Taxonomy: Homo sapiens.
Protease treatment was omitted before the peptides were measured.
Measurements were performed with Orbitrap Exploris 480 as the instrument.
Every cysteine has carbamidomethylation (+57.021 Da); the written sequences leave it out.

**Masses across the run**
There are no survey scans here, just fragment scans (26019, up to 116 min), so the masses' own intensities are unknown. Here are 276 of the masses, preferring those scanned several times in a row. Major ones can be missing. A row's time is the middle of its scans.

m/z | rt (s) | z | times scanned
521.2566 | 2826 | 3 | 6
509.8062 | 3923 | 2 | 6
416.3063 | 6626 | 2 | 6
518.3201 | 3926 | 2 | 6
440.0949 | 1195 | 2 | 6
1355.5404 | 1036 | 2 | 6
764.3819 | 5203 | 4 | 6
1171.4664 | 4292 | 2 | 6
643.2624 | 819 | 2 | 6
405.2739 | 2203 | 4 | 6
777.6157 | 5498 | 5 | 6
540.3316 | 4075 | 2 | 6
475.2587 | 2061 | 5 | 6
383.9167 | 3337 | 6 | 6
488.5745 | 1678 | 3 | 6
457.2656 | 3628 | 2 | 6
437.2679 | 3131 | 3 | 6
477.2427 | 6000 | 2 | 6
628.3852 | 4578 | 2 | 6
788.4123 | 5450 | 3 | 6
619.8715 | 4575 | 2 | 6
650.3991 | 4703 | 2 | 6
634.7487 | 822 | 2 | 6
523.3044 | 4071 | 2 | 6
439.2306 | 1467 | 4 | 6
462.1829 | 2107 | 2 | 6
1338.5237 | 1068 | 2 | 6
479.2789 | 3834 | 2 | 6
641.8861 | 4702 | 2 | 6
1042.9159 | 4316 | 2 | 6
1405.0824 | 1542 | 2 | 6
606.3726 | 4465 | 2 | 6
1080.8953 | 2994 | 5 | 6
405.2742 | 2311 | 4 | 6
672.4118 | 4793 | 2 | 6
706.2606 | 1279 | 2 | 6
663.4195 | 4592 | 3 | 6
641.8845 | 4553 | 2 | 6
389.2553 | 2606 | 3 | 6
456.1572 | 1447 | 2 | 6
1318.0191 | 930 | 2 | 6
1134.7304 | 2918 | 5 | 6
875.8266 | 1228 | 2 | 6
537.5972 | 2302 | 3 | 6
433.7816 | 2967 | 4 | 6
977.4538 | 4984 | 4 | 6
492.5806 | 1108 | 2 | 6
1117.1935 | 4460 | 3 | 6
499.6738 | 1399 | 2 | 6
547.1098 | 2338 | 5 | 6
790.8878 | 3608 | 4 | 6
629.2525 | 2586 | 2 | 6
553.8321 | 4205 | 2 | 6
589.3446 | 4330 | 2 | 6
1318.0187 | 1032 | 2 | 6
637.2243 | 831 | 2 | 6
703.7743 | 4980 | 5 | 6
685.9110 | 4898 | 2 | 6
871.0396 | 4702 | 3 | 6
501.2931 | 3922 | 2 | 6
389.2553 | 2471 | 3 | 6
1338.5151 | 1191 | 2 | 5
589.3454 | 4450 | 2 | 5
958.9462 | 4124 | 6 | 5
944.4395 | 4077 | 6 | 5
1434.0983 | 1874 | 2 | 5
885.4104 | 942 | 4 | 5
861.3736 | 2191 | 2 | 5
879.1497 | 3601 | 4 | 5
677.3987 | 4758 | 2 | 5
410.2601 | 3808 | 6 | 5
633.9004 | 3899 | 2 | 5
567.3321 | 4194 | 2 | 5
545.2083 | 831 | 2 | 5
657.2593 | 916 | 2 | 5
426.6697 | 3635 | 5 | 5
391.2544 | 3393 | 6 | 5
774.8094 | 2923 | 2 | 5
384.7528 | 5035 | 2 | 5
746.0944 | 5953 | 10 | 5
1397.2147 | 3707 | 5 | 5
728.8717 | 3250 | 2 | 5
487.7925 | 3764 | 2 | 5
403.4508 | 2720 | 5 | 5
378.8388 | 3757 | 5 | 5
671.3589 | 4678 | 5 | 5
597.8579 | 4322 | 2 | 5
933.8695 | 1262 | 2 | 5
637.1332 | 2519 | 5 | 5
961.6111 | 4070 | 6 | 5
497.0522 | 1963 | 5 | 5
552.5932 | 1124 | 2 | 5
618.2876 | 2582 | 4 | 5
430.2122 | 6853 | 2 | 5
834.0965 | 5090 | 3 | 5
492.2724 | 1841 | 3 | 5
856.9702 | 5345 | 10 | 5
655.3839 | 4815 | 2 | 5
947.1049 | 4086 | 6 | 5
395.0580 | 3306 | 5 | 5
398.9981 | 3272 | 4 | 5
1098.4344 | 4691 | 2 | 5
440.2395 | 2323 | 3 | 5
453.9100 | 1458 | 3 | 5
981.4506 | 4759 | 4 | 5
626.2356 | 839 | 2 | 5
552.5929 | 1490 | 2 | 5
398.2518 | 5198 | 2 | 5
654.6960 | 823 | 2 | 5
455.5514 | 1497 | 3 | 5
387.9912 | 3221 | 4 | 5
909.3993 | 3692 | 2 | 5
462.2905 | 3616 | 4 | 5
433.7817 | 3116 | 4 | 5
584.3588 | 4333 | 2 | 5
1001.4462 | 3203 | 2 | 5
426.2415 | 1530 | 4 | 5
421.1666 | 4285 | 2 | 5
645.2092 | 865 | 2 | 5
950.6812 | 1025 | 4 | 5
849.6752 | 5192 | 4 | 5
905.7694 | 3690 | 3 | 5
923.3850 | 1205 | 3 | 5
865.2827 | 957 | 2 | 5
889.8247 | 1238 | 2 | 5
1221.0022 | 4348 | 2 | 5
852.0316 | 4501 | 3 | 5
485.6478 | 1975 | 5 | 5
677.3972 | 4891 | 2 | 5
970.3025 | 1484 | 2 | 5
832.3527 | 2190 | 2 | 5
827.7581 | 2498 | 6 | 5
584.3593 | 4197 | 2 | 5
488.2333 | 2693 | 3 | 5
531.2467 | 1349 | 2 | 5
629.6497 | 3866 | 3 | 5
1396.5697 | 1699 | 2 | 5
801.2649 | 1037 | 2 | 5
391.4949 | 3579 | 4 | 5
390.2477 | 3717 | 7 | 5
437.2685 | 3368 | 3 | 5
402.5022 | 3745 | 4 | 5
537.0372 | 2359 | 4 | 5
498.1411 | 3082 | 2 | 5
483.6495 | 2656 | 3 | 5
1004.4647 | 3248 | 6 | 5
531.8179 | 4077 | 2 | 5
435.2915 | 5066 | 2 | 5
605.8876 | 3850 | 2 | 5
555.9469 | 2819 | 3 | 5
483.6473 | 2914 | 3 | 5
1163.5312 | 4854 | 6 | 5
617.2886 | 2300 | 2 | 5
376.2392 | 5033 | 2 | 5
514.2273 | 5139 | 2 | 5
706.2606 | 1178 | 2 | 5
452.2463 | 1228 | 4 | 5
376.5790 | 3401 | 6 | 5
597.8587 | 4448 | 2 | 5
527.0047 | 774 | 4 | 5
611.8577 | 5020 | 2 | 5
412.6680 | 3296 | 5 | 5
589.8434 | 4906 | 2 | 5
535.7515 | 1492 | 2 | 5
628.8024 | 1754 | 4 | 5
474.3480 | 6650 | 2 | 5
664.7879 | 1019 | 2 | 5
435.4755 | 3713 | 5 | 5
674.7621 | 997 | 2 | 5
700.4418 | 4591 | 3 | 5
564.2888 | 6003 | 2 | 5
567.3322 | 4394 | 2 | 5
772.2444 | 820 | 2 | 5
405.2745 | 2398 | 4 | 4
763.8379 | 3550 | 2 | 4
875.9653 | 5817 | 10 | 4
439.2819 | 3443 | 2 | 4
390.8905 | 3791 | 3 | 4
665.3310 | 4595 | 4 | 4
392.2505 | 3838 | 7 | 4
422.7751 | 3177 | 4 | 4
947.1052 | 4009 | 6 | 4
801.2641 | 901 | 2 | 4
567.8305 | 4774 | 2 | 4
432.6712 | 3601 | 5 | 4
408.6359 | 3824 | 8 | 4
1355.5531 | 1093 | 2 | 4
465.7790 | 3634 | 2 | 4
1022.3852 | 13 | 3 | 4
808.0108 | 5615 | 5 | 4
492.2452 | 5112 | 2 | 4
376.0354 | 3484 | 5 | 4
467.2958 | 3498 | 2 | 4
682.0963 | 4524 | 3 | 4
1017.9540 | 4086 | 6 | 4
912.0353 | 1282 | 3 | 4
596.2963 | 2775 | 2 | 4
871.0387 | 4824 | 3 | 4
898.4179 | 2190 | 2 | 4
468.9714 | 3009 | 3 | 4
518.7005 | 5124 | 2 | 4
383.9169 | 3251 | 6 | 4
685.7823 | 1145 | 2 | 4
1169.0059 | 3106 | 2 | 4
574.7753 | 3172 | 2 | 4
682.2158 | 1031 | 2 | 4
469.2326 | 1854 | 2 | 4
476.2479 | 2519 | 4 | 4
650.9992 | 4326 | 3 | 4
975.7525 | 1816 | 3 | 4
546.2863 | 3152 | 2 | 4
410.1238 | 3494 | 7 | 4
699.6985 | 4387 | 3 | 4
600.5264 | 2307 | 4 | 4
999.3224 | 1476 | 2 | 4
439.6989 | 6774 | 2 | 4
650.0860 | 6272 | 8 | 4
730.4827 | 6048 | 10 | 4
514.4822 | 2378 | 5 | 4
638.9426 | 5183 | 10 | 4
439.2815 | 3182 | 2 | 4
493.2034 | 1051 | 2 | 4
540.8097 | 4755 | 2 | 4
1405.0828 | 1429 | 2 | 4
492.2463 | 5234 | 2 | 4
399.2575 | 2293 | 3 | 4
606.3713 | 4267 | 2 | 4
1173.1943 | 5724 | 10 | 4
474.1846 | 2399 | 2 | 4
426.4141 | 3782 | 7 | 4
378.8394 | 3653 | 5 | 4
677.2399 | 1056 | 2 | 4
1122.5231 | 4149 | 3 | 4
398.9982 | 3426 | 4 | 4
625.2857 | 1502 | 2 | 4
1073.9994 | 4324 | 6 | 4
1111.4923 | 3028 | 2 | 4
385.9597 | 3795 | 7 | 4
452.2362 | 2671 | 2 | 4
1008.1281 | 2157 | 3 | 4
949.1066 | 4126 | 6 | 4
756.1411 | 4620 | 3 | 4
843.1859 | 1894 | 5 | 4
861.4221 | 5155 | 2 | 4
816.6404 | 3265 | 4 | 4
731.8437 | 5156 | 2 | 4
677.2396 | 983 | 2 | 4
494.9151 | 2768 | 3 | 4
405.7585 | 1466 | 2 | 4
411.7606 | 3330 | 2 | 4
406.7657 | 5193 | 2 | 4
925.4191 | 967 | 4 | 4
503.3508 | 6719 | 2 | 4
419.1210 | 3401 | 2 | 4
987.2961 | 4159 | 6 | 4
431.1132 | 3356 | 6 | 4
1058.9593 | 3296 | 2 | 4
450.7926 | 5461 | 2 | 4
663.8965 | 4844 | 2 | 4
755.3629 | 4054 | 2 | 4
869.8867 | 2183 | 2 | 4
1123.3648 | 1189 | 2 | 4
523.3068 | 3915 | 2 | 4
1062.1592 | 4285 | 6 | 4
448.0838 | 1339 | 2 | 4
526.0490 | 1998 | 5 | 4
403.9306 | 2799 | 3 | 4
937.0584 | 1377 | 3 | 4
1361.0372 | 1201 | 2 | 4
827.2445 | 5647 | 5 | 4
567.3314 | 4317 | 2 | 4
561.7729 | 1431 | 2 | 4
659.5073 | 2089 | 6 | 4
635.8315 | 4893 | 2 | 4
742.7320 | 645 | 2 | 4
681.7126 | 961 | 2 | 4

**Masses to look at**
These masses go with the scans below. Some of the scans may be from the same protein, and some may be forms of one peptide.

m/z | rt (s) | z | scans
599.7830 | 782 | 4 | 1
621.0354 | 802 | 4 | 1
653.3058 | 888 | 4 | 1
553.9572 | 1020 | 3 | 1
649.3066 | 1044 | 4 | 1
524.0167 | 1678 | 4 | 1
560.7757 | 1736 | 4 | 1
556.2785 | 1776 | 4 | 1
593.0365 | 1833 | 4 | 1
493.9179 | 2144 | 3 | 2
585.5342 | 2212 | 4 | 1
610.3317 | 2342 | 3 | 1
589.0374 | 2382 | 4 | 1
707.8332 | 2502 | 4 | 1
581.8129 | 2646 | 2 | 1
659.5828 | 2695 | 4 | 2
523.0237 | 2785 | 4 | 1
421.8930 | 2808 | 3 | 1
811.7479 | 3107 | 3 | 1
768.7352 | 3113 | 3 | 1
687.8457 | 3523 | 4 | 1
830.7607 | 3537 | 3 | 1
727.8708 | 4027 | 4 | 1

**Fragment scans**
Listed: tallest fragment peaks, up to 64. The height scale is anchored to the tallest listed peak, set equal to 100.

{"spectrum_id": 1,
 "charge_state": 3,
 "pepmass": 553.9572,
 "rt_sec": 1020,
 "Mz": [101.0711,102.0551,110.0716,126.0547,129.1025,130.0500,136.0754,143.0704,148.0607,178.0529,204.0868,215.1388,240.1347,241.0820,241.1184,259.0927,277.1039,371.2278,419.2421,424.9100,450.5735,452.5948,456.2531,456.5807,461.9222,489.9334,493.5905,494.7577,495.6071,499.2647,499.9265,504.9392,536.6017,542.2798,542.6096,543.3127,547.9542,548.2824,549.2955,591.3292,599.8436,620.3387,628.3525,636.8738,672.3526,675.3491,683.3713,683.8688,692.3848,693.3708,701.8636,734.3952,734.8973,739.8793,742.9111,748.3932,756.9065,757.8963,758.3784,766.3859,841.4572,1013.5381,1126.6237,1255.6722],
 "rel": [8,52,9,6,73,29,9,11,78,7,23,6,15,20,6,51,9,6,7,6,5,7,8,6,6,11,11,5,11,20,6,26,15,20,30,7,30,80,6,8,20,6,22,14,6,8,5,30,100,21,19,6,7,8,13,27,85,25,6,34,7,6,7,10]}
Candidates:
1) KELTAEKRLEGQEE [0.99]
Assigned peaks: immonium Q at 101.07, immonium E at 102.06, y(1)-H2O at 130.05, y(1) at 148.06, int(LT) at 215.14, b(2)-H2O at 240.13, b(2)-NH3 at 241.12, y(2)-H2O at 259.09, y(2) at 277.10, b(3) at 371.23, y(8)^2 at 494.76, b(5) at 543.31, precursor-H2O^3 at 547.95, precursor-NH3^3 at 548.28, b(10)-NH3^2 at 591.33, b(10)^2 at 599.84, b(11)^2 at 628.35, b(6) at 672.35, b(12)-NH3^2 at 683.87, b(12)^2 at 692.38, y(12)^2 at 701.86, b(13)-NH3^2 at 748.39, b(13)^2 at 756.91, y(13)^2 at 766.39

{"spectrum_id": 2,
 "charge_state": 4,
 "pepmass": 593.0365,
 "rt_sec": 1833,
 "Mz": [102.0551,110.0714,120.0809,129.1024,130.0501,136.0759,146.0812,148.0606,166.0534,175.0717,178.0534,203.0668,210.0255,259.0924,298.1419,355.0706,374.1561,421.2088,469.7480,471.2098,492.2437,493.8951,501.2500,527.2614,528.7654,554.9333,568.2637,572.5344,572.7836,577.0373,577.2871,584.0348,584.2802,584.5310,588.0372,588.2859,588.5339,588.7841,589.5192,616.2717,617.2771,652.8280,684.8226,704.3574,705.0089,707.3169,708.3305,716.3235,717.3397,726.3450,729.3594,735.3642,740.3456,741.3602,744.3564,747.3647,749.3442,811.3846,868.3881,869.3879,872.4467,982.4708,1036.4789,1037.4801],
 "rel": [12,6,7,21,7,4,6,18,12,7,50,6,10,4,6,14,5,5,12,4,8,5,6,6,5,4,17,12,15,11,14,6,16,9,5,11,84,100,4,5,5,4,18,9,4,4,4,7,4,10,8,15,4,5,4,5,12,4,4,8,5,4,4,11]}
Candidates:
1) EEERLSKEWEDSKRWSKM(ox) [0.90]
Assigned peaks: a(1) at 102.06, y(1) at 166.05, int(DS-CO) at 175.07, int(DS) at 203.07, b(2) at 259.09, y(7)^2 at 469.75, b(8)-H2O^2 at 492.24, b(8)^2 at 501.25, y(8)^2 at 527.26, precursor-CH4SO^4 at 577.04, precursor-CH4SO^4 iso1 at 577.29, precursor-H2O^4 at 588.53, precursor-NH3^4 at 588.78, y(10)-CH4SO^2 at 652.83, y(10)^2 at 684.82, b(11)-H2O^2 at 707.32, b(11)^2 at 716.32, y(11)-CH4SO^2 at 717.34, b(6)-H2O at 726.35, b(17)^3 at 735.36, y(11)-H2O^2 at 740.35, b(6) at 744.36, y(17)^3 at 747.36, y(11)^2 at 749.34, b(7) at 872.45

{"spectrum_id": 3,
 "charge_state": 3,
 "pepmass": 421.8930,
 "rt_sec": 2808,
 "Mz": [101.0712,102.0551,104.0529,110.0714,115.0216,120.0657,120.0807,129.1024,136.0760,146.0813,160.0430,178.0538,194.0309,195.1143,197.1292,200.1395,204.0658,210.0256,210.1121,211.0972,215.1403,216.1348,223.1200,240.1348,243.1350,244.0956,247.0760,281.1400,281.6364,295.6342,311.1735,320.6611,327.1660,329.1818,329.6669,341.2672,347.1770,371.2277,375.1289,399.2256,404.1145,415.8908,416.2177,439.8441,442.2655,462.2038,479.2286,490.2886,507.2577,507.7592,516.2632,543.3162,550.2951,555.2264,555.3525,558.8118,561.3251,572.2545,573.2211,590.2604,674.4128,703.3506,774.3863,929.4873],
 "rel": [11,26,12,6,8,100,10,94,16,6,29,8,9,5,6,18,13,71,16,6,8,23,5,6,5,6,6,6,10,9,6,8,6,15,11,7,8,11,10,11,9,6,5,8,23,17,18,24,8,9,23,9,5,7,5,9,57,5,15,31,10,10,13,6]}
Candidates:
1) SKMDQLAKELT [0.99]
Assigned peaks: immonium Q at 101.07, y(1)-H2O at 102.06, immonium M at 104.05, y(1) at 120.07, int(AK) at 200.14, y(2)-H2O at 215.14, b(2) at 216.13, int(EL) at 243.14, int(DQ) at 244.10, int(MD) at 247.08, b(5)^2 at 295.63, int(AKE-H2O) at 311.17, int(AKE) at 329.18, b(3) at 347.18, int(KEL) at 371.23, precursor-H2O^3 at 415.89, precursor-NH3^3 at 416.22, int(LAKE) at 442.27, b(4) at 462.20, y(4) at 490.29, b(9)-H2O^2 at 507.26, b(9)-NH3^2 at 507.76, b(9)^2 at 516.26, y(5)-H2O at 543.32, y(5) at 561.33, b(5)-H2O at 572.25, b(5) at 590.26, y(6) at 674.41, b(6) at 703.35, b(7) at 774.39

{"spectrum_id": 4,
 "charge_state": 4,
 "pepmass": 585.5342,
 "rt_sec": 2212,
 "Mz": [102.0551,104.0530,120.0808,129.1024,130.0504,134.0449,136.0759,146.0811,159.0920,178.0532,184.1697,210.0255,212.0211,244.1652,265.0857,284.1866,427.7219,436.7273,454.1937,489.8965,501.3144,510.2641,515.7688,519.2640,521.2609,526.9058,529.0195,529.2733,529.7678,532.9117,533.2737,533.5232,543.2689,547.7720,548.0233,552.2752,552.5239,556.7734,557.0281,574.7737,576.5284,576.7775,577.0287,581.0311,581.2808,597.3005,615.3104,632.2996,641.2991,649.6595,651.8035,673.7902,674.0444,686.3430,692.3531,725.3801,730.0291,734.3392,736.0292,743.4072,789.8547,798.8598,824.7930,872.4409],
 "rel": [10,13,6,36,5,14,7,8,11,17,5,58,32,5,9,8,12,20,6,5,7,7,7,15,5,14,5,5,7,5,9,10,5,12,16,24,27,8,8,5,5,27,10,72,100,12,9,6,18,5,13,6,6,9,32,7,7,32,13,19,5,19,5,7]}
Candidates:
1) EERLSKEWEDSKRWSKMD [0.99]
Assigned peaks: a(1) at 102.06, immonium M at 104.05, y(1) at 134.04, immonium W at 159.09, y(2) at 265.09, b(7)-H2O^2 at 427.72, b(7)^2 at 436.73, y(11)^3 at 489.90, b(4)-H2O at 510.26, y(8)^2 at 519.26, b(8)^2 at 529.77, y(12)^3 at 532.91, y(9)^2 at 576.78, precursor-H2O^4 at 581.03, precursor-NH3^4 at 581.28, b(5)-H2O at 597.30, b(5) at 615.31, y(10)-H2O^2 at 632.30, y(10)^2 at 641.30, b(10)^2 at 651.80, b(16)^3 at 692.35, y(11)^2 at 734.34, b(17)^3 at 736.03, b(6) at 743.41, y(12)-H2O^2 at 789.85, y(12)^2 at 798.86, b(7) at 872.44

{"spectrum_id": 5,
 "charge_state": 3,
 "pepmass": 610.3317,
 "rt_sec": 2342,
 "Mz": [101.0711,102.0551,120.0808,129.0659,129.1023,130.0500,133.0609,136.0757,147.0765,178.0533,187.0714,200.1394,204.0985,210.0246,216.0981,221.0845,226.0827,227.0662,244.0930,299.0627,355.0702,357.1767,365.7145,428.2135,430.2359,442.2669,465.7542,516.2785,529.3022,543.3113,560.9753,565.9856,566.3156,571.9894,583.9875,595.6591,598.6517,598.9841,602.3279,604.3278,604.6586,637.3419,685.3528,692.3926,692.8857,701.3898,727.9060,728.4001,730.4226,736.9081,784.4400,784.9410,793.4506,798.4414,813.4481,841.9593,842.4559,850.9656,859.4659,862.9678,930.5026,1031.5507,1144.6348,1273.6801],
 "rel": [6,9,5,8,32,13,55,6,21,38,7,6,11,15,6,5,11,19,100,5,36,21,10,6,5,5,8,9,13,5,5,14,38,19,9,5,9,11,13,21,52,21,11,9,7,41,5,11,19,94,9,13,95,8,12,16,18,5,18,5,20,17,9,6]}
Candidates:
1) DQLAKELTAEKRLEGQ [0.99]
Assigned peaks: immonium Q at 101.07, immonium E at 102.06, y(1)-H2O at 129.07, y(1)-NH3 at 130.05, y(1) at 147.08, y(2)-NH3 at 187.07, int(AK) at 200.14, y(2) at 204.10, a(2) at 216.10, b(2)-H2O at 226.08, b(2)-NH3 at 227.07, b(2) at 244.09, b(3) at 357.18, y(6)^2 at 365.71, b(4) at 428.21, y(7)^2 at 430.24, int(LAKE) at 442.27, y(8)^2 at 465.75, y(9)^2 at 516.28, y(14)^3 at 529.30, y(15)^3 at 571.99, y(5) at 602.33, precursor-H2O^3 at 604.33, precursor-NH3^3 at 604.66, y(11)^2 at 637.34, b(6) at 685.35, y(12)^2 at 701.39, y(13)-H2O^2 at 727.91, y(13)-NH3^2 at 728.40, y(6) at 730.42, y(13)^2 at 736.91, y(14)-H2O^2 at 784.44, y(14)-NH3^2 at 784.94, y(14)^2 at 793.45, b(7) at 798.44, b(14)^2 at 813.45, b(15)^2 at 841.96, b(15)^2 iso1 at 842.46, y(7) at 859.47, y(8) at 930.50, y(9) at 1031.55, y(10) at 1144.63, y(11) at 1273.68

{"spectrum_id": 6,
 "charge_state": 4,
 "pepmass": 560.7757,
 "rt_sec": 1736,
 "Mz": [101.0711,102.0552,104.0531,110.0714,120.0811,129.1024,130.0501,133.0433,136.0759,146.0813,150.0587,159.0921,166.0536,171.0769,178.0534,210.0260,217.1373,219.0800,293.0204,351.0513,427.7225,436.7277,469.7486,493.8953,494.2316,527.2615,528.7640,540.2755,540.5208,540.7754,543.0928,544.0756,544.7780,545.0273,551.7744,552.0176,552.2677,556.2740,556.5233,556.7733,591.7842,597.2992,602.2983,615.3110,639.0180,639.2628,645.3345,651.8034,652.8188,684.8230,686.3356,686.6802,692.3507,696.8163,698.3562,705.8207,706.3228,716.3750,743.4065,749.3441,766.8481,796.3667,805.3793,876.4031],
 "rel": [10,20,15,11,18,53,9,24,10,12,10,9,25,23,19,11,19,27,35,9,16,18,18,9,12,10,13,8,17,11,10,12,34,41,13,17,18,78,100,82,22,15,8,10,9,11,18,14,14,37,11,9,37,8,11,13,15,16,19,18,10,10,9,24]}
Against scan 2, this peptide measures about 129.04 Da lighter. The peaks in common include scan 2's y(1), y(7)^2, y(8)^2, y(10)^2 and y(11)^2. Moved by the same mass, divided by the ion's charge: scan 2's b(6) to 615.31 (b(5) here), b(7) to 743.41 (b(6) here), b(8)^2 to 436.73 (b(7)^2 here), b(11)^2 to 651.80 (b(10)^2 here), b(17)^3 to 692.35 (b(16)^3 here).
Candidates:
1) EERLSKEWEDSKRWSKM(ox) [0.90]
Assigned peaks: a(1) at 102.06, immonium M at 104.05, immonium W at 159.09, y(1) at 166.05, b(7)-H2O^2 at 427.72, b(7)^2 at 436.73, y(7)^2 at 469.75, y(8)^2 at 527.26, precursor-CH4SO^4 at 544.78, precursor-CH4SO^4 iso1 at 545.03, precursor-H2O^4 at 556.27, precursor-NH3^4 at 556.52, precursor-NH3^4 iso1 at 556.77, y(9)^2 at 591.78, b(5)-H2O at 597.30, b(5) at 615.31, b(10)^2 at 651.80, y(10)^2 at 684.82, b(16)^3 at 692.35, b(6) at 743.41, y(11)^2 at 749.34

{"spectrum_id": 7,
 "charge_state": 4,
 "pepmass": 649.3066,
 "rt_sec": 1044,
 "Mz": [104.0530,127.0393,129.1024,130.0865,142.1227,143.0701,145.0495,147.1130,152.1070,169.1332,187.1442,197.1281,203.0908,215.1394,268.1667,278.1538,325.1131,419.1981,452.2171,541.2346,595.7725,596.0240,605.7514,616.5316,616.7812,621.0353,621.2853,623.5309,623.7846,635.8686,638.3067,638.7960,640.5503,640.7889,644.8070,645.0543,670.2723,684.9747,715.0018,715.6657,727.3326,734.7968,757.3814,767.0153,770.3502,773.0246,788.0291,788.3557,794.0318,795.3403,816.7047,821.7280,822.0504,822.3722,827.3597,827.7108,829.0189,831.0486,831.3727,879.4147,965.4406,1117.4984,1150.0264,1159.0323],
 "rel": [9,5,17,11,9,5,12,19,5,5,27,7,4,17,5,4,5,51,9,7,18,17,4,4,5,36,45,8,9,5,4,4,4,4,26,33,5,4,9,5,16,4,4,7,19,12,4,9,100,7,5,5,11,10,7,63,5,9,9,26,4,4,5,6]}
Candidates:
1) LTAEKRLEGQEEEEDNRDSSMK [0.99]
Assigned peaks: immonium M at 104.05, y(1)-H2O at 129.10, y(1)-NH3 at 130.09, y(1) at 147.11, a(2) at 187.14, b(2)-H2O at 197.13, b(2) at 215.14, b(3)-H2O at 268.17, y(2) at 278.15, y(7)^2 at 419.20, y(4) at 452.22, y(9)^2 at 541.23, y(20)^4 at 595.77, y(20)^4 iso1 at 596.02, y(10)^2 at 605.75, y(21)^4 at 621.04, y(21)^4 iso1 at 621.29, precursor-H2O^4 at 644.81, precursor-NH3^4 at 645.05, y(11)^2 at 670.27, b(18)^3 at 715.00, y(18)^3 at 727.33, y(12)^2 at 734.80, b(13)^2 at 757.38, y(19)^3 at 770.35, b(20)^3 at 773.02, y(20)^3 at 794.03, b(21)^3 at 816.70, y(21)^3 at 827.71, b(15)^2 at 879.41, b(20)-H2O^2 at 1150.03, b(20)^2 at 1159.03

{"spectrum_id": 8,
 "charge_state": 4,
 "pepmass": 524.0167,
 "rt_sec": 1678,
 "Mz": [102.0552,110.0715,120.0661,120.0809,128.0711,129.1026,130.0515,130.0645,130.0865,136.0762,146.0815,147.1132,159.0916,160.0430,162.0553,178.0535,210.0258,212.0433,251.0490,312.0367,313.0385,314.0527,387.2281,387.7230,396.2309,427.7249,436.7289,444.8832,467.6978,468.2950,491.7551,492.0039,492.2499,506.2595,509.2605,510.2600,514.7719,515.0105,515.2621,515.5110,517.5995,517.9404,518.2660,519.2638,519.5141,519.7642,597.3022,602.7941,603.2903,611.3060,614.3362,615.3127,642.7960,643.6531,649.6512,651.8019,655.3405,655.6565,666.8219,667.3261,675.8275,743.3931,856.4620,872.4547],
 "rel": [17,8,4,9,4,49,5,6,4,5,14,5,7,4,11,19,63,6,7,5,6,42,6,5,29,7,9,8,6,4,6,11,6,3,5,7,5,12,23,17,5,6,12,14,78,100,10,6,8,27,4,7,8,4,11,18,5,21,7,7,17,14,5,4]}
Relative to scan 4, the neutral mass is about 246.07 Da lighter. Shared peaks include scan 4's b(5), b(7), b(7)^2 and b(10)^2. Moved by the same mass, divided by the ion's charge: that scan's y(8)^2 to 396.23 (y(6)^2 here), y(10)^2 to 518.27 (y(8)^2 here), y(11)^2 to 611.31 (y(9)^2 here), y(12)^2 to 675.83 (y(10)^2 here).
Candidates:
1) EERLSKEWEDSKRWSK [0.90]
Assigned peaks: a(1) at 102.06, y(1)-H2O at 129.10, y(1)-NH3 at 130.09, y(1) at 147.11, immonium W at 159.09, y(6)-H2O^2 at 387.23, y(6)^2 at 396.23, b(7)-H2O^2 at 427.72, b(7)^2 at 436.73, y(15)^4 at 491.76, y(15)^4 iso1 at 492.00, y(15)^4 iso2 at 492.25, y(8)-H2O^2 at 509.26, y(8)^2 at 518.27, precursor-H2O^4 at 519.51, precursor-NH3^4 at 519.76, b(5)-H2O at 597.30, y(9)-NH3^2 at 602.79, y(9)-NH3^2 iso1 at 603.29, y(9)^2 at 611.31, b(5) at 615.31, b(10)-H2O^2 at 642.80, b(15)^3 at 649.65, b(10)^2 at 651.80, y(15)^3 at 655.34, y(10)-H2O^2 at 666.82, y(10)-H2O^2 iso1 at 667.33, y(10)^2 at 675.83, b(7) at 872.45

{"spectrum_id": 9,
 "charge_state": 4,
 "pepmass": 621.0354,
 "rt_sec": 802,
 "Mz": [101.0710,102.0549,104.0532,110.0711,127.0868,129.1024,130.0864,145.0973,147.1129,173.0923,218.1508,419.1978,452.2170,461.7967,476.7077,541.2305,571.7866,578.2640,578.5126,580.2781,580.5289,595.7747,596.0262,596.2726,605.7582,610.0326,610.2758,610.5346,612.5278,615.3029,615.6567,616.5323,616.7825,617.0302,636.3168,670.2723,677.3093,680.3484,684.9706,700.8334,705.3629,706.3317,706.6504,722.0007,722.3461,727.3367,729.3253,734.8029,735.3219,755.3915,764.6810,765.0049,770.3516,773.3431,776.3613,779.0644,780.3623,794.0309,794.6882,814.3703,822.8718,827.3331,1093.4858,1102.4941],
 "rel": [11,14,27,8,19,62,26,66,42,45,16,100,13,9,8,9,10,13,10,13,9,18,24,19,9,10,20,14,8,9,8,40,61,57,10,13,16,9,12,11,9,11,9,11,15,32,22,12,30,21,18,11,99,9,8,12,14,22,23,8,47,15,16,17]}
Relative to scan 7, this peptide measures about 113.08 Da lighter. The peaks in common include that scan's y(9)^2, y(10)^2, y(11)^2, y(12)^2, y(18)^3, y(19)^3, y(20)^3 and y(20)^4. Shifted by that mass, divided by the ion's charge: that scan's b(13)^2 to 700.83 (b(12)^2 here), b(15)^2 to 822.87 (b(14)^2 here), b(18)^3 to 677.31 (b(17)^3 here), b(20)^2 to 1102.49 (b(19)^2 here), b(20)^3 to 735.32 (b(19)^3 here).
Candidates:
1) TAEKRLEGQEEEEDNRDSSMK [0.99]
Assigned peaks: immonium Q at 101.07, immonium E at 102.05, immonium M at 104.05, y(1)-H2O at 129.10, y(1)-NH3 at 130.09, a(2) at 145.10, y(1) at 147.11, b(2) at 173.09, y(7)^2 at 419.20, y(4) at 452.22, y(8)^2 at 476.71, y(9)^2 at 541.23, b(10)^2 at 571.79, y(20)^4 at 595.77, y(20)^4 iso1 at 596.03, y(20)^4 iso2 at 596.27, y(10)^2 at 605.76, precursor-H2O^4 at 616.53, precursor-NH3^4 at 616.78, precursor-NH3^4 iso1 at 617.03, b(11)^2 at 636.32, y(11)^2 at 670.27, b(17)^3 at 677.31, b(12)^2 at 700.83, y(6)-NH3 at 706.33, y(18)^3 at 727.34, y(12)^2 at 734.80, b(19)^3 at 735.32, y(19)^3 at 770.35, y(20)^3 at 794.03, b(14)-NH3^2 at 814.37, b(14)^2 at 822.87, y(14)^2 at 827.33, b(19)-H2O^2 at 1093.49, b(19)^2 at 1102.49

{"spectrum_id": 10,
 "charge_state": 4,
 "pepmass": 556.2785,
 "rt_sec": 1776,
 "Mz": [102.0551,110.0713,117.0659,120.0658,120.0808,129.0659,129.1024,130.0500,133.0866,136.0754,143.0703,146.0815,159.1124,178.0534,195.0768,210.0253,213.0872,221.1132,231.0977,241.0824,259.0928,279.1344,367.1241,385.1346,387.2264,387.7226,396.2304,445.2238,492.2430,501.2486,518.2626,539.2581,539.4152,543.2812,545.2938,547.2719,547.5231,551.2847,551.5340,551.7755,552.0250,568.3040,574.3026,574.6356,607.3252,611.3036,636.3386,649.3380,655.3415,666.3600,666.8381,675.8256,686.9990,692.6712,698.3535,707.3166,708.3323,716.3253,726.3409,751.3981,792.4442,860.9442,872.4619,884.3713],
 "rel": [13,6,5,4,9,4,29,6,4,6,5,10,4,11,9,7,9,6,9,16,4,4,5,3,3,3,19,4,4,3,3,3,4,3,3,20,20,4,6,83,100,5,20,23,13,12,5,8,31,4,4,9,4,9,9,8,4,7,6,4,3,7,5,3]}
Against scan 8, this peptide measures about 129.05 Da heavier. Recurring here: that scan's y(6)^2, y(8)^2, y(9)^2, y(10)^2 and y(15)^3. Shifted by that mass, divided by the ion's charge: scan 8's b(7)^2 to 501.25 (b(8)^2 here), b(10)^2 to 716.33 (b(11)^2 here), b(15)^3 to 692.67 (b(16)^3 here).
Candidates:
1) EEERLSKEWEDSKRWSK [0.90]
Assigned peaks: a(1) at 102.06, y(1)-H2O at 129.10, a(2) at 231.10, b(2)-H2O at 241.08, b(2) at 259.09, y(6)-H2O^2 at 387.23, y(6)^2 at 396.23, b(8)-H2O^2 at 492.24, b(8)^2 at 501.25, y(8)^2 at 518.26, precursor-H2O^4 at 551.78, precursor-NH3^4 at 552.03, y(9)^2 at 611.30, y(15)^3 at 655.34, y(10)^2 at 675.83, b(16)^3 at 692.67, y(16)^3 at 698.35, b(11)-H2O^2 at 707.32, b(11)^2 at 716.33, b(6)-H2O at 726.34

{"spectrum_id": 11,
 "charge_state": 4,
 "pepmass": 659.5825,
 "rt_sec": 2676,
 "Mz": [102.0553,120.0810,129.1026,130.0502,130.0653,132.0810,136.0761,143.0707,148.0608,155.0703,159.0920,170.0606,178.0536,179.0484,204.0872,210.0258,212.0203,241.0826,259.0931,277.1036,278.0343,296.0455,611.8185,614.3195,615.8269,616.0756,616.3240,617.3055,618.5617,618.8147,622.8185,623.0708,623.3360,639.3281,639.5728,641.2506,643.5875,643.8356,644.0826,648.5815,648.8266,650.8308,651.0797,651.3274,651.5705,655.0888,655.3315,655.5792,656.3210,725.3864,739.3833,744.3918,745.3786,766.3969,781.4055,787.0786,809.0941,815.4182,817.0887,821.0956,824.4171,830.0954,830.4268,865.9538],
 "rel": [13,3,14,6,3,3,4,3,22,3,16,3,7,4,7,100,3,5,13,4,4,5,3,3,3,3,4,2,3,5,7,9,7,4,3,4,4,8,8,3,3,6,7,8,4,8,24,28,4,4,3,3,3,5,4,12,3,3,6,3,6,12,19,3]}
Relative to scan 1, this peptide measures about 975.45 Da heavier. The peaks in common include scan 1's y(1), y(2) and y(13)^2.
Candidates:
1) WSKM(ox)DQLAKELTAEKRLEGQEE [0.98]
Assigned peaks: immonium E at 102.06, y(1)-H2O at 130.05, y(1) at 148.06, immonium W at 159.09, y(2)-H2O at 259.09, y(2) at 277.10, b(10)^2 at 617.31, precursor-CH4SO^4 at 643.59, precursor-CH4SO^4 iso1 at 643.84, precursor-CH4SO^4 iso2 at 644.08, precursor-H2O^4 at 655.09, precursor-NH3^4 at 655.33, precursor-NH3^4 iso1 at 655.58, b(18)^3 at 725.39, b(19)^3 at 744.39, y(19)^3 at 745.38, y(13)^2 at 766.40, b(20)^3 at 787.08, b(14)-H2O^2 at 815.42, y(21)^3 at 817.09, b(14)^2 at 824.42, b(21)^3 at 830.10, y(14)^2 at 830.43, y(15)^2 at 865.95

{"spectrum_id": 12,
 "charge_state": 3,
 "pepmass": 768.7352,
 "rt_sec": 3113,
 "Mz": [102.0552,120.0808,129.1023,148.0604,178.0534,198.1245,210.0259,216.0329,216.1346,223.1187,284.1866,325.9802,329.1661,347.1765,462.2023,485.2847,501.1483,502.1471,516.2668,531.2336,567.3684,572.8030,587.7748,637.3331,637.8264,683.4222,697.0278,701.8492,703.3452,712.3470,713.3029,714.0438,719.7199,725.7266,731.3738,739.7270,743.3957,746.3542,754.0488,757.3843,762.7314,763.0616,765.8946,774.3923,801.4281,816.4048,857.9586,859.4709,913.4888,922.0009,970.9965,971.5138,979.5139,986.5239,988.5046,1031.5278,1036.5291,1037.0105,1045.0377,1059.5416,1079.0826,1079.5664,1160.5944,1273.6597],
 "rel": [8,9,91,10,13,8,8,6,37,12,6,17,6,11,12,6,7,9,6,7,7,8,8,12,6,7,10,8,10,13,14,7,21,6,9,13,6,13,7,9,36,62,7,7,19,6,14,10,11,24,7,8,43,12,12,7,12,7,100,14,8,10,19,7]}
Relative to scan 3, the neutral mass is about 1040.53 Da heavier. Shared peaks include that scan's b(2), b(3), b(4), b(6), b(7) and b(9)^2. Moved by the same mass: that scan's y(1) to 1160.59 (y(10) here).
Candidates:
1) SKMDQLAKELTAEKRLEGQE [0.99]
Assigned peaks: immonium E at 102.06, y(1) at 148.06, b(2)-H2O at 198.12, b(2) at 216.13, b(3)-H2O at 329.17, b(3) at 347.18, b(4) at 462.20, int(AEKR) at 485.28, b(9)^2 at 516.27, b(10)^2 at 572.80, y(11)^2 at 637.33, y(18)^3 at 697.03, y(12)^2 at 701.85, b(6) at 703.35, y(6) at 731.37, y(19)^3 at 739.73, y(13)-NH3^2 at 757.38, precursor-H2O^3 at 762.73, precursor-NH3^3 at 763.06, y(13)^2 at 765.89, b(7) at 774.39, y(14)^2 at 801.43, y(15)^2 at 857.96, y(7) at 859.47, b(16)-NH3^2 at 913.49, b(16)^2 at 922.00, y(17)-NH3^2 at 971.00, y(17)^2 at 979.51, b(17)^2 at 986.52, y(8) at 988.50, b(9) at 1031.53, y(18)-NH3^2 at 1036.53, y(18)^2 at 1045.04, y(9) at 1059.54, b(19)^2 at 1079.08, y(10) at 1160.59, y(11) at 1273.66

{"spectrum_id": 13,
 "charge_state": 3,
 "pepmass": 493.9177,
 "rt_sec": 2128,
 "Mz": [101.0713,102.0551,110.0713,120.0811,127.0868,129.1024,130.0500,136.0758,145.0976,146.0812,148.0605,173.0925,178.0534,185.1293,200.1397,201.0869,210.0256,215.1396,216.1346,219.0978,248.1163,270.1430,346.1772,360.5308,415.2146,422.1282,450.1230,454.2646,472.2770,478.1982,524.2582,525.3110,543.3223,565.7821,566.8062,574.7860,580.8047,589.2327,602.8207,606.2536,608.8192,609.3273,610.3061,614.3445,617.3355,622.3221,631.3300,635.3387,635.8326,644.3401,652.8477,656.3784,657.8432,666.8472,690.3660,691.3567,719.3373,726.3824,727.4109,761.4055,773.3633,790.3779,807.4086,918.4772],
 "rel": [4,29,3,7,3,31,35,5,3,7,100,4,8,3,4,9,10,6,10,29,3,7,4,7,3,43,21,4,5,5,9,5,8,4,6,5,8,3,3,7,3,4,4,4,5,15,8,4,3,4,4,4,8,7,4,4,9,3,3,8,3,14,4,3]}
Relative to scan 12, the neutral mass is about 824.45 Da lighter. The peaks in common include scan 12's b(2) and y(1). Shifted by that mass, divided by the ion's charge: that scan's b(19)^2 to 666.85 (b(12)^2 here).
Candidates:
1) SKM(ox)DQLAKELTAE [0.99]
Assigned peaks: immonium Q at 101.07, immonium E at 102.06, y(1)-H2O at 130.05, int(TA-CO) at 145.10, y(1) at 148.06, int(TA) at 173.09, int(LA) at 185.13, int(AK) at 200.14, y(2)-H2O at 201.09, int(LT) at 215.14, b(2) at 216.13, y(2) at 219.10, y(4)-H2O at 415.21, int(KELT) at 472.28, b(4) at 478.20, b(9)^2 at 524.26, b(10)^2 at 580.80, b(5)-NH3 at 589.23, b(5) at 606.25, b(11)-H2O^2 at 622.32, b(11)^2 at 631.33, b(12)-H2O^2 at 657.84, b(12)^2 at 666.85, y(6) at 690.37, b(6) at 719.34, b(7)-CH4SO at 726.38, y(7) at 761.41, b(7) at 790.38, b(8) at 918.48

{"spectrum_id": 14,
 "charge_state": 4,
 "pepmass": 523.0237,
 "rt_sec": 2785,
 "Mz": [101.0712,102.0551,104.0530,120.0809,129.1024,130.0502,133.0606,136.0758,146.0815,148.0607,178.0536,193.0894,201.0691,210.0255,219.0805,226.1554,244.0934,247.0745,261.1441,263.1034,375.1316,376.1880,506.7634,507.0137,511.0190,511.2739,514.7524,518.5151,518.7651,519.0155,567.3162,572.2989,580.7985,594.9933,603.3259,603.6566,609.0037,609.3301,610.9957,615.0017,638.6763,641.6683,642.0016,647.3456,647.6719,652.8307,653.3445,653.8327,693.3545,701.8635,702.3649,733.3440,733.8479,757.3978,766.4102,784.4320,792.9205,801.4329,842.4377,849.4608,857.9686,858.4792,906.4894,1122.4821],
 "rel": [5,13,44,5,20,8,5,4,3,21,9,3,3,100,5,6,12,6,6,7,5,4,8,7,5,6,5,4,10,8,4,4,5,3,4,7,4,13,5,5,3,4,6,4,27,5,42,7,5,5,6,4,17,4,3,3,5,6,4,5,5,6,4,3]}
Compared with scan 12, this peptide measures about 215.12 Da lighter. The peaks in common include that scan's y(1), y(12)^2, y(14)^2 and y(15)^2.
Candidates:
1) MDQLAKELTAEKRLEGQE [0.90]
Assigned peaks: immonium Q at 101.07, immonium E at 102.06, immonium M at 104.05, y(1)-H2O at 130.05, y(1) at 148.06, a(2) at 219.08, b(2) at 247.07, b(3) at 375.13, b(9)-H2O^2 at 506.76, precursor-H2O^4 at 518.52, precursor-NH3^4 at 518.77, precursor-NH3^4 iso1 at 519.02, y(10)^2 at 580.80, y(16)^3 at 615.00, y(17)^3 at 653.34, y(12)-NH3^2 at 693.35, y(12)^2 at 701.86, y(12)^2 iso1 at 702.36, y(13)-NH3^2 at 757.40, y(14)-NH3^2 at 792.92, y(14)^2 at 801.43, y(7)-NH3 at 842.44, y(15)-NH3^2 at 849.46, y(15)^2 at 857.97

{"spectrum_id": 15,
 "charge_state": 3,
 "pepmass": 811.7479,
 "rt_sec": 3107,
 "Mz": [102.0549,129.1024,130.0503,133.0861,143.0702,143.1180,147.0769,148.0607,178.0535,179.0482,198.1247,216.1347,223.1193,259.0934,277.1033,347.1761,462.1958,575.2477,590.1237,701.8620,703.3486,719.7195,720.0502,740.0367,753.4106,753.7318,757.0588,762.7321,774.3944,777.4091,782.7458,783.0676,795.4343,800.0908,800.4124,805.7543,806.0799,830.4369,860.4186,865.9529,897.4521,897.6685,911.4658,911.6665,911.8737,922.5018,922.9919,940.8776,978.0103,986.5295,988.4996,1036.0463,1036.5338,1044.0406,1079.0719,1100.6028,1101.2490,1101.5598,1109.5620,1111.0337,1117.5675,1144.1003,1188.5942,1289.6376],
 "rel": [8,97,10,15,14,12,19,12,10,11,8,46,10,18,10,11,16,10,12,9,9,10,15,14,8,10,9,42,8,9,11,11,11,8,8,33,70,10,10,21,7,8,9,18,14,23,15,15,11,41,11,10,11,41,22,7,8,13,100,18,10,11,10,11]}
Relative to scan 12, the neutral mass is about 129.04 Da heavier. Shared peaks include scan 12's b(2), b(3), b(4), b(6), b(7), b(17)^2, b(19)^2 and y(1). Moved by the same mass: scan 12's y(6) to 860.42 (y(7) here), y(7) to 988.50 (y(8) here), y(8) to 1117.57 (y(9) here), y(9) to 1188.59 (y(10) here), y(10) to 1289.64 (y(11) here).
Candidates:
1) SKMDQLAKELTAEKRLEGQEE [0.99]
Assigned peaks: immonium E at 102.05, y(1)-H2O at 130.05, y(1) at 148.06, b(2)-H2O at 198.12, b(2) at 216.13, y(2)-H2O at 259.09, y(2) at 277.10, b(3) at 347.18, b(4) at 462.20, y(12)^2 at 701.86, b(6) at 703.35, y(19)^3 at 740.04, b(7) at 774.39, y(20)^3 at 782.75, precursor-H2O^3 at 805.75, precursor-NH3^3 at 806.08, y(14)^2 at 830.44, y(7) at 860.42, y(15)^2 at 865.95, y(16)^2 at 922.50, b(17)-NH3^2 at 978.01, b(17)^2 at 986.53, y(8) at 988.50, y(18)^2 at 1044.04, b(19)^2 at 1079.07, y(19)^2 at 1109.56, y(9) at 1117.57, y(10) at 1188.59, y(11) at 1289.64

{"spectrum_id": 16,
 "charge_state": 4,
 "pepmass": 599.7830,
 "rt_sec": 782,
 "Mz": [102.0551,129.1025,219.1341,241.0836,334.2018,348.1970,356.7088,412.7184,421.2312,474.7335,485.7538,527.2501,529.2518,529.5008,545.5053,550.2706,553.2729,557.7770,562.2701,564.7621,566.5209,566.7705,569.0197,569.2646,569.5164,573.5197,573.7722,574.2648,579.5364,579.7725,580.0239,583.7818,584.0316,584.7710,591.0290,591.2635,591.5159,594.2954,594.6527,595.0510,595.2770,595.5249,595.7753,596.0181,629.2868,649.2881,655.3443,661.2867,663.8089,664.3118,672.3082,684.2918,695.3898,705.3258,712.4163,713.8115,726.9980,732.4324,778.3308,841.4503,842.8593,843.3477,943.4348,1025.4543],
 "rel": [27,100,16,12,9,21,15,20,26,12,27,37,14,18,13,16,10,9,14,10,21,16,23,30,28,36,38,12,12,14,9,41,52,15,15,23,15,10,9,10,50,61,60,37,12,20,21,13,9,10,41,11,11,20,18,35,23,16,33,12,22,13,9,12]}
Candidates:
1) KRLEGQEEEEDNRDSSM(ox)KLS [0.90]
Assigned peaks: immonium E at 102.06, y(2) at 219.13, b(6)-NH3^2 at 348.20, b(6)^2 at 356.71, b(7)-NH3^2 at 412.72, b(7)^2 at 421.23, b(8)^2 at 485.75, y(9)^2 at 527.25, b(9)^2 at 550.27, precursor-CH4SO^4 at 583.78, precursor-CH4SO^4 iso1 at 584.03, y(10)^2 at 584.77, precursor-H2O^4 at 595.28, precursor-NH3^4 at 595.52, precursor-NH3^4 iso1 at 595.78, y(11)^2 at 649.29, b(11)^2 at 672.31, b(6)-NH3 at 695.39, b(6) at 712.42, y(12)^2 at 713.81, y(13)^2 at 778.33, b(7) at 841.45, y(14)^2 at 842.86, b(17)^2 at 1025.45

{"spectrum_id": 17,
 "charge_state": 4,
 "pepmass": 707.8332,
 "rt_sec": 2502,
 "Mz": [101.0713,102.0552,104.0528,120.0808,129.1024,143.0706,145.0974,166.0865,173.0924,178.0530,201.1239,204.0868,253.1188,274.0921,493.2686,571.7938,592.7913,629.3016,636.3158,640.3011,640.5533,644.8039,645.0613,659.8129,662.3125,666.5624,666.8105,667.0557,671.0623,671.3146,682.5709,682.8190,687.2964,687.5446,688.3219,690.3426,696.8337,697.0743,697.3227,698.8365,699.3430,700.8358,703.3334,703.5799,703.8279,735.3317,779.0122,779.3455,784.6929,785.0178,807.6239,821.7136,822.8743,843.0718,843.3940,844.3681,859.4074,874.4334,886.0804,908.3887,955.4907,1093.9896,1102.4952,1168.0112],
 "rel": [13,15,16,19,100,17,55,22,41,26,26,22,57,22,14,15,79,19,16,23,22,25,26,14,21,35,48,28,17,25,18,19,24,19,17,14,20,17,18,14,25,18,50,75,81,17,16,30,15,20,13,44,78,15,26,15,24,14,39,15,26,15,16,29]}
Against scan 9, this peptide measures about 347.19 Da heavier. The peaks in common include that scan's b(2), b(10)^2, b(11)^2, b(12)^2, b(14)^2, b(19)^2 and b(19)^3. Shifted by that mass, divided by the ion's charge: scan 9's y(7)^2 to 592.79 (y(10)^2 here), y(10)^2 to 779.35 (y(13)^2 here), y(12)^2 to 908.39 (y(15)^2 here), y(18)^3 to 843.07 (y(21)^3 here), y(19)^3 to 886.08 (y(22)^3 here).
Candidates:
1) TAEKRLEGQEEEEDNRDSSMKLSF [0.99]
Assigned peaks: immonium Q at 101.07, immonium E at 102.06, immonium M at 104.05, immonium F at 120.08, a(2) at 145.10, y(1) at 166.09, b(2) at 173.09, int(LS) at 201.12, y(2) at 253.12, b(10)^2 at 571.79, y(10)^2 at 592.79, b(11)^2 at 636.32, y(23)^4 at 682.57, y(23)^4 iso1 at 682.82, b(12)^2 at 700.84, precursor-H2O^4 at 703.33, precursor-NH3^4 at 703.58, precursor-NH3^4 iso1 at 703.83, b(19)^3 at 735.33, b(20)^3 at 779.01, y(13)^2 at 779.35, b(21)^3 at 821.71, b(14)^2 at 822.87, y(21)^3 at 843.07, b(22)^3 at 859.41, y(22)^3 at 886.08, y(15)^2 at 908.39, b(19)-NH3^2 at 1093.99, b(19)^2 at 1102.50, b(20)^2 at 1168.01

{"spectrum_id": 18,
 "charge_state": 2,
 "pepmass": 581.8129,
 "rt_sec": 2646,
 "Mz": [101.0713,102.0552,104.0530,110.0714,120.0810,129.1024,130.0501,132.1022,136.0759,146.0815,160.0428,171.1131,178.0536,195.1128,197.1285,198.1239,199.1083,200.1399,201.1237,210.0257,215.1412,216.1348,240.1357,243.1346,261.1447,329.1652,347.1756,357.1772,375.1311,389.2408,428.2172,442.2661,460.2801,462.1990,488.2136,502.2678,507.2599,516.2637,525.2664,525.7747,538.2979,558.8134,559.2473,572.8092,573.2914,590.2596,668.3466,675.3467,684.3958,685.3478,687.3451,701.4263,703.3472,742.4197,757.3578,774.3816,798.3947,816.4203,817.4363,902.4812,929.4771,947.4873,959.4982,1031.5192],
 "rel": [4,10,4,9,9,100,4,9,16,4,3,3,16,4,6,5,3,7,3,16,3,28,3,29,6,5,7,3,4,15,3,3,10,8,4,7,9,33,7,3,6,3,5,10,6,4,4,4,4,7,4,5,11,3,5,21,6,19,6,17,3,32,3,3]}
Against scan 3, this peptide measures about 101.05 Da lighter. Shared peaks include scan 3's b(2), b(3), b(4), b(5), b(6), b(7) and b(9)^2. Moved by the same mass: that scan's y(4) to 389.24 (y(3) here), y(5) to 460.28 (y(4) here).
Candidates:
1) SKMDQLAKEL [0.99]
Assigned peaks: immonium Q at 101.07, immonium E at 102.06, immonium M at 104.05, y(1) at 132.10, b(2)-H2O at 198.12, b(2)-NH3 at 199.11, int(AK) at 200.14, b(2) at 216.13, y(2)-H2O at 243.13, y(2) at 261.14, b(3)-H2O at 329.17, b(3) at 347.18, int(DQL) at 357.18, int(MDQ) at 375.13, y(3) at 389.24, int(DQLA) at 428.22, y(4)-H2O at 442.27, y(4) at 460.28, b(4) at 462.20, b(9)-H2O^2 at 507.26, b(9)^2 at 516.26, y(9)^2 at 538.30, precursor-H2O^2 at 572.81, precursor-NH3^2 at 573.29, b(5) at 590.26, a(6) at 675.35, y(6)-NH3 at 684.40, y(6) at 701.43, b(6) at 703.35, b(7)-NH3 at 757.36, b(7) at 774.38, b(8) at 902.48, y(8)-H2O at 929.48, y(8) at 947.49, b(9) at 1031.52

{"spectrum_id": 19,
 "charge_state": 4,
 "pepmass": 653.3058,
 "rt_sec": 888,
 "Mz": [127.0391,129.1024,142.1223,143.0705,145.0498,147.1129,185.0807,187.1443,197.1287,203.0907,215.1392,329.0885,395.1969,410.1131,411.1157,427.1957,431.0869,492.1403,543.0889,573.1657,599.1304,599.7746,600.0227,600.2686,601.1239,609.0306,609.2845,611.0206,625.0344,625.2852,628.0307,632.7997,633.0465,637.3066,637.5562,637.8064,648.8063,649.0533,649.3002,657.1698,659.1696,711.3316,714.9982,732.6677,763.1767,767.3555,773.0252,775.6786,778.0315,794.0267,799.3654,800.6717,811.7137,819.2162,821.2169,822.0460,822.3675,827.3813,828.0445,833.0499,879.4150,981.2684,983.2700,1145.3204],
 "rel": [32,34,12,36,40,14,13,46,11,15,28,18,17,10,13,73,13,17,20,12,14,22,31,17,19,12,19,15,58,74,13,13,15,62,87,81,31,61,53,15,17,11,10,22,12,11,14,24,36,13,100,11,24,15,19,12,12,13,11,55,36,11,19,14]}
Relative to scan 7, the neutral mass is about 16.00 Da heavier. Recurring here: that scan's b(2), b(15)^2, b(18)^3, b(20)^3 and y(1). Moved by the same mass, divided by the ion's charge: that scan's y(7)^2 to 427.20, y(18)^3 to 732.67, y(19)^3 to 775.68, y(20)^3 to 799.37, y(20)^4 to 599.77.
Candidates:
1) LTAEKRLEGQEEEEDNRDSSM(ox)K [0.90]
Assigned peaks: y(1)-H2O at 129.10, y(1) at 147.11, a(2) at 187.14, b(2)-H2O at 197.13, b(2) at 215.14, y(7)-CH4SO^2 at 395.20, y(7)^2 at 427.20, y(20)^4 at 599.77, y(20)^4 iso1 at 600.02, y(20)^4 iso2 at 600.27, y(21)^4 at 625.03, y(21)^4 iso1 at 625.29, precursor-CH4SO^4 at 637.31, precursor-CH4SO^4 iso1 at 637.56, precursor-CH4SO^4 iso2 at 637.81, precursor-H2O^4 at 648.81, precursor-NH3^4 at 649.05, precursor-NH3^4 iso1 at 649.30, b(18)^3 at 715.00, y(18)^3 at 732.67, b(20)^3 at 773.03, y(19)^3 at 775.68, y(20)^3 at 799.37, y(21)^3 at 833.05, b(15)^2 at 879.42

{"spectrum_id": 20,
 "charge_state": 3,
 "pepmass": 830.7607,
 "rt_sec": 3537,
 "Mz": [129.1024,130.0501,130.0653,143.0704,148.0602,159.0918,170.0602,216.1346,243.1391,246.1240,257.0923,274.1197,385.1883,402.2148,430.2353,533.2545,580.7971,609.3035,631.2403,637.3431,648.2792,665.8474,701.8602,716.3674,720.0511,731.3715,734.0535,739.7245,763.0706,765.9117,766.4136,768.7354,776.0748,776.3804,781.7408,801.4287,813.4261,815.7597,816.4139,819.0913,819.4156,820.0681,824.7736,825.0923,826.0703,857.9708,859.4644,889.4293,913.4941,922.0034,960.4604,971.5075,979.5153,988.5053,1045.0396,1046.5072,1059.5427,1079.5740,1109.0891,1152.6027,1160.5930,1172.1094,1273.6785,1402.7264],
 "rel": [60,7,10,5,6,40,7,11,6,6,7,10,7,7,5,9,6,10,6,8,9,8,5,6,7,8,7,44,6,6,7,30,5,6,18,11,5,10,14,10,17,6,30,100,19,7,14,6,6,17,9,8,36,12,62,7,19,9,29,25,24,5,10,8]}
Relative to scan 12, this peptide measures about 186.08 Da heavier. Recurring here: that scan's y(11)^2, y(12)^2, y(13)^2, y(14)^2, y(15)^2, y(17)^2, y(18)^2 and y(19)^3. Moved by the same mass: that scan's b(2) to 402.21 (b(3) here), b(3) to 533.25 (b(4) here), b(4) to 648.28 (b(5) here), b(6) to 889.43 (b(7) here), b(7) to 960.46 (b(8) here).
Candidates:
1) WSKMDQLAKELTAEKRLEGQE [0.99]
Assigned peaks: y(1)-H2O at 130.05, y(1) at 148.06, immonium W at 159.09, int(SK) at 216.13, a(2) at 246.12, b(2) at 274.12, b(3)-NH3 at 385.19, b(3) at 402.21, y(7)^2 at 430.24, b(4) at 533.25, y(10)^2 at 580.80, b(10)^2 at 609.30, y(11)^2 at 637.34, b(5) at 648.28, b(11)^2 at 665.85, y(12)^2 at 701.86, b(12)^2 at 716.37, y(6) at 731.37, y(19)^3 at 739.72, y(13)^2 at 765.91, y(13)^2 iso1 at 766.41, y(20)^3 at 768.74, y(14)^2 at 801.43, b(14)^2 at 816.41, precursor-NH3^3 at 825.09, y(15)^2 at 857.97, y(7) at 859.46, b(7) at 889.43, y(16)-NH3^2 at 913.49, y(16)^2 at 922.00, b(8) at 960.46, y(17)^2 at 979.52, y(8) at 988.51, y(18)^2 at 1045.04, y(9) at 1059.54, b(18)^2 at 1079.57, y(19)^2 at 1109.09, y(20)^2 at 1152.60, y(10) at 1160.59, b(20)^2 at 1172.11, y(11) at 1273.68, y(12) at 1402.73

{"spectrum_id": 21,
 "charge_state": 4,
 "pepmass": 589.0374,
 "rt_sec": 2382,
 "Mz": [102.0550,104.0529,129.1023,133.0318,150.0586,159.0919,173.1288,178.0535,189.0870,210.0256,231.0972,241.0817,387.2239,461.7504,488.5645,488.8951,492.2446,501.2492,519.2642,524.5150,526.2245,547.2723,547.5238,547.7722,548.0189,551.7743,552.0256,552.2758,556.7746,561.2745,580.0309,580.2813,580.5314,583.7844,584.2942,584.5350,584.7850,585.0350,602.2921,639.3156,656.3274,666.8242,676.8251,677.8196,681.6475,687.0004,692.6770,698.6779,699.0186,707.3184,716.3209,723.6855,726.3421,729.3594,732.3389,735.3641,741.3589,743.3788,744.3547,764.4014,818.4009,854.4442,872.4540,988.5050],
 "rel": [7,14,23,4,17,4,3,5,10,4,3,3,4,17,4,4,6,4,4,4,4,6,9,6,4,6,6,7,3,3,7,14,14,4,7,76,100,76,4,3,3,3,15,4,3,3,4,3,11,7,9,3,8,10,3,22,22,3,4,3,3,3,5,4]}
Against scan 2, this peptide measures about 16.00 Da lighter. Recurring here: scan 2's b(6), b(7), b(8)^2, b(11)^2 and b(17)^3. Shifted by that mass, divided by the ion's charge: scan 2's y(1) to 150.06, y(7)^2 to 461.75, y(8)^2 to 519.26, y(10)^2 to 676.83.
Candidates:
1) EEERLSKEWEDSKRWSKM [0.99]
Assigned peaks: a(1) at 102.06, immonium M at 104.05, y(1) at 150.06, immonium W at 159.09, a(2) at 231.10, b(2)-H2O at 241.08, y(7)^2 at 461.75, b(8)-H2O^2 at 492.24, b(8)^2 at 501.25, y(8)^2 at 519.26, y(16)^4 at 524.52, b(4)-H2O at 526.22, y(17)^4 at 556.77, y(9)^2 at 583.78, precursor-H2O^4 at 584.54, precursor-NH3^4 at 584.79, precursor-NH3^4 iso1 at 585.04, b(5)-H2O at 639.32, y(10)^2 at 676.83, y(16)^3 at 699.02, b(11)-H2O^2 at 707.32, b(11)^2 at 716.32, b(6)-H2O at 726.34, y(11)-H2O^2 at 732.34, b(17)^3 at 735.36, b(6) at 744.35, b(7)-H2O at 854.44, b(7) at 872.45

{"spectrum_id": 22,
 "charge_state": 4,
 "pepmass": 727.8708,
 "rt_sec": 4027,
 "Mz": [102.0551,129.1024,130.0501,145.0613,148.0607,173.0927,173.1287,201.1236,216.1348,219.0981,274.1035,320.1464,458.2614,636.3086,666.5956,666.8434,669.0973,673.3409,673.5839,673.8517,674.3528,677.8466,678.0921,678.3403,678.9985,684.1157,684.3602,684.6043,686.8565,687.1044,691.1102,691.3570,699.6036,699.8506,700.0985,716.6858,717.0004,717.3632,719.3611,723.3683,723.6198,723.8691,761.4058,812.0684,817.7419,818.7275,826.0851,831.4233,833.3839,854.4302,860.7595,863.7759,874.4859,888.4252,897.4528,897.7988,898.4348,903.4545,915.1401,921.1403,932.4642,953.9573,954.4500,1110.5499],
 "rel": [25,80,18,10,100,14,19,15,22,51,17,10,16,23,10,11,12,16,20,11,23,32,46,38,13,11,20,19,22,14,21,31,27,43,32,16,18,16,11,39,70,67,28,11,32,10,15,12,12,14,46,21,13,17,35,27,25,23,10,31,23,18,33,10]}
Relative to scan 13, this peptide measures about 1428.72 Da heavier. The peaks in common include that scan's y(1), y(2) and y(7).
Candidates:
1) LSKEWEDSKRWSKMDQLAKELTAE [0.99]
Assigned peaks: immonium E at 102.06, y(1)-H2O at 130.05, y(1) at 148.06, int(TA) at 173.09, a(2) at 173.13, b(2) at 201.12, int(SK) at 216.13, y(2) at 219.10, y(3) at 320.15, b(4) at 458.26, b(15)^3 at 636.31, y(6)-NH3 at 673.34, y(17)^3 at 674.35, b(16)^3 at 679.00, y(23)^4 at 699.60, y(23)^4 iso1 at 699.85, y(23)^4 iso2 at 700.10, b(17)^3 at 716.69, b(11)^2 at 723.37, precursor-NH3^4 at 723.62, y(13)-NH3^2 at 723.87, y(7) at 761.41, y(20)^3 at 817.74, b(20)^3 at 826.09, y(21)^3 at 860.76, b(21)^3 at 863.78, y(8) at 874.49, b(7) at 888.43, b(22)^3 at 897.45, y(15)^2 at 903.45, b(23)^3 at 921.14, y(23)^3 at 932.46, b(15)^2 at 953.96

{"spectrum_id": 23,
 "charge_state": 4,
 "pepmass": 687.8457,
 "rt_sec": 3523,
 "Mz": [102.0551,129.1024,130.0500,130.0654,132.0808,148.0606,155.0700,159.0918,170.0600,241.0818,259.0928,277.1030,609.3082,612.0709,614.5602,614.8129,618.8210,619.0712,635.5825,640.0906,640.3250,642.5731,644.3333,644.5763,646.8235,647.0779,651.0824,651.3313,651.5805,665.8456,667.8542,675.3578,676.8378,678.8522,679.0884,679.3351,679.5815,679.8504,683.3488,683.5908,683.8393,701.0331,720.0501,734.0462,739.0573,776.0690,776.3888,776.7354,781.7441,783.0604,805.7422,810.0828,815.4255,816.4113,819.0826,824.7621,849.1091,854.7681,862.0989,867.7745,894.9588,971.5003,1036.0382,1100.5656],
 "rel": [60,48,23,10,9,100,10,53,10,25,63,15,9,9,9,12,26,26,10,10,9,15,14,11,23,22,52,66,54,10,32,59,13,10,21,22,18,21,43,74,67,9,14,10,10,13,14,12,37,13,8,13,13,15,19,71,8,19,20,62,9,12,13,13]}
Relative to scan 20, the neutral mass is about 258.09 Da heavier. The peaks in common include scan 20's b(10)^2, b(11)^2, b(14)^2 and y(1). Shifted by that mass, divided by the ion's charge: that scan's y(13)^2 to 894.96 (y(15)^2 here), y(20)^3 to 854.77 (y(22)^3 here).
Candidates:
1) WSKMDQLAKELTAEKRLEGQEEE [0.99]
Assigned peaks: immonium E at 102.06, y(1)-H2O at 130.05, y(1) at 148.06, immonium W at 159.09, y(2)-H2O at 259.09, y(2) at 277.10, b(10)^2 at 609.31, b(11)^2 at 665.85, precursor-H2O^4 at 683.35, precursor-NH3^4 at 683.59, precursor-NH3^4 iso1 at 683.84, y(18)^3 at 701.03, b(18)^3 at 720.05, b(19)^3 at 739.06, b(20)^3 at 781.74, y(20)^3 at 783.06, b(14)^2 at 816.41, b(21)^3 at 824.76, y(22)^3 at 854.77, b(22)^3 at 867.77, y(15)^2 at 894.96

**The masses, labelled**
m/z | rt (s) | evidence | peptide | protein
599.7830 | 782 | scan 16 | KRLEGQEEEEDNRDSSM(ox)KLS | CHGA
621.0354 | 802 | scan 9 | TAEKRLEGQEEEEDNRDSSMK | CHGA
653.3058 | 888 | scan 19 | LTAEKRLEGQEEEEDNRDSSM(ox)K | CHGA
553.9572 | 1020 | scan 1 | KELTAEKRLEGQEE | CHGA
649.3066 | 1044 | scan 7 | LTAEKRLEGQEEEEDNRDSSMK | CHGA
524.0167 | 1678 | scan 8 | EERLSKEWEDSKRWSK | CHGA
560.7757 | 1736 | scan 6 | EERLSKEWEDSKRWSKM(ox) | CHGA
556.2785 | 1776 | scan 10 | EEERLSKEWEDSKRWSK | CHGA
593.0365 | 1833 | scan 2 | EEERLSKEWEDSKRWSKM(ox) | CHGA
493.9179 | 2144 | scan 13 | SKM(ox)DQLAKELTAE | CHGA
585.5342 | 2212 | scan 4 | EERLSKEWEDSKRWSKMD | CHGA
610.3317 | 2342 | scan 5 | DQLAKELTAEKRLEGQ | CHGA
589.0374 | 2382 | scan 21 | EEERLSKEWEDSKRWSKM | CHGA
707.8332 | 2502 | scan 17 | TAEKRLEGQEEEEDNRDSSMKLSF | CHGA
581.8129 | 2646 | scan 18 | SKMDQLAKEL | CHGA
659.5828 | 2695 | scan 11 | WSKM(ox)DQLAKELTAEKRLEGQEE | CHGA
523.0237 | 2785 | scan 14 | MDQLAKELTAEKRLEGQE | CHGA
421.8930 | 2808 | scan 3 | SKMDQLAKELT | CHGA
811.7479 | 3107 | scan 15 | SKMDQLAKELTAEKRLEGQEE | CHGA
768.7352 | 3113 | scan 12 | SKMDQLAKELTAEKRLEGQE | CHGA
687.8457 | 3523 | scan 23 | WSKMDQLAKELTAEKRLEGQEEE | CHGA
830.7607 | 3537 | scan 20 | WSKMDQLAKELTAEKRLEGQE | CHGA
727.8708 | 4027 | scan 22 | LSKEWEDSKRWSKMDQLAKELTAE | CHGA

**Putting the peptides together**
- Scans 1, 2, 3, 4, 5, 6, 7, 8, 9, 10, 11, 12, 13, 14, 15, 16, 17, 18, 19, 20, 21, 22 and 23: 21 peptides of Chromogranin-A (CHGA, P10645). These scans cover residues 328-376 of its 457 residues.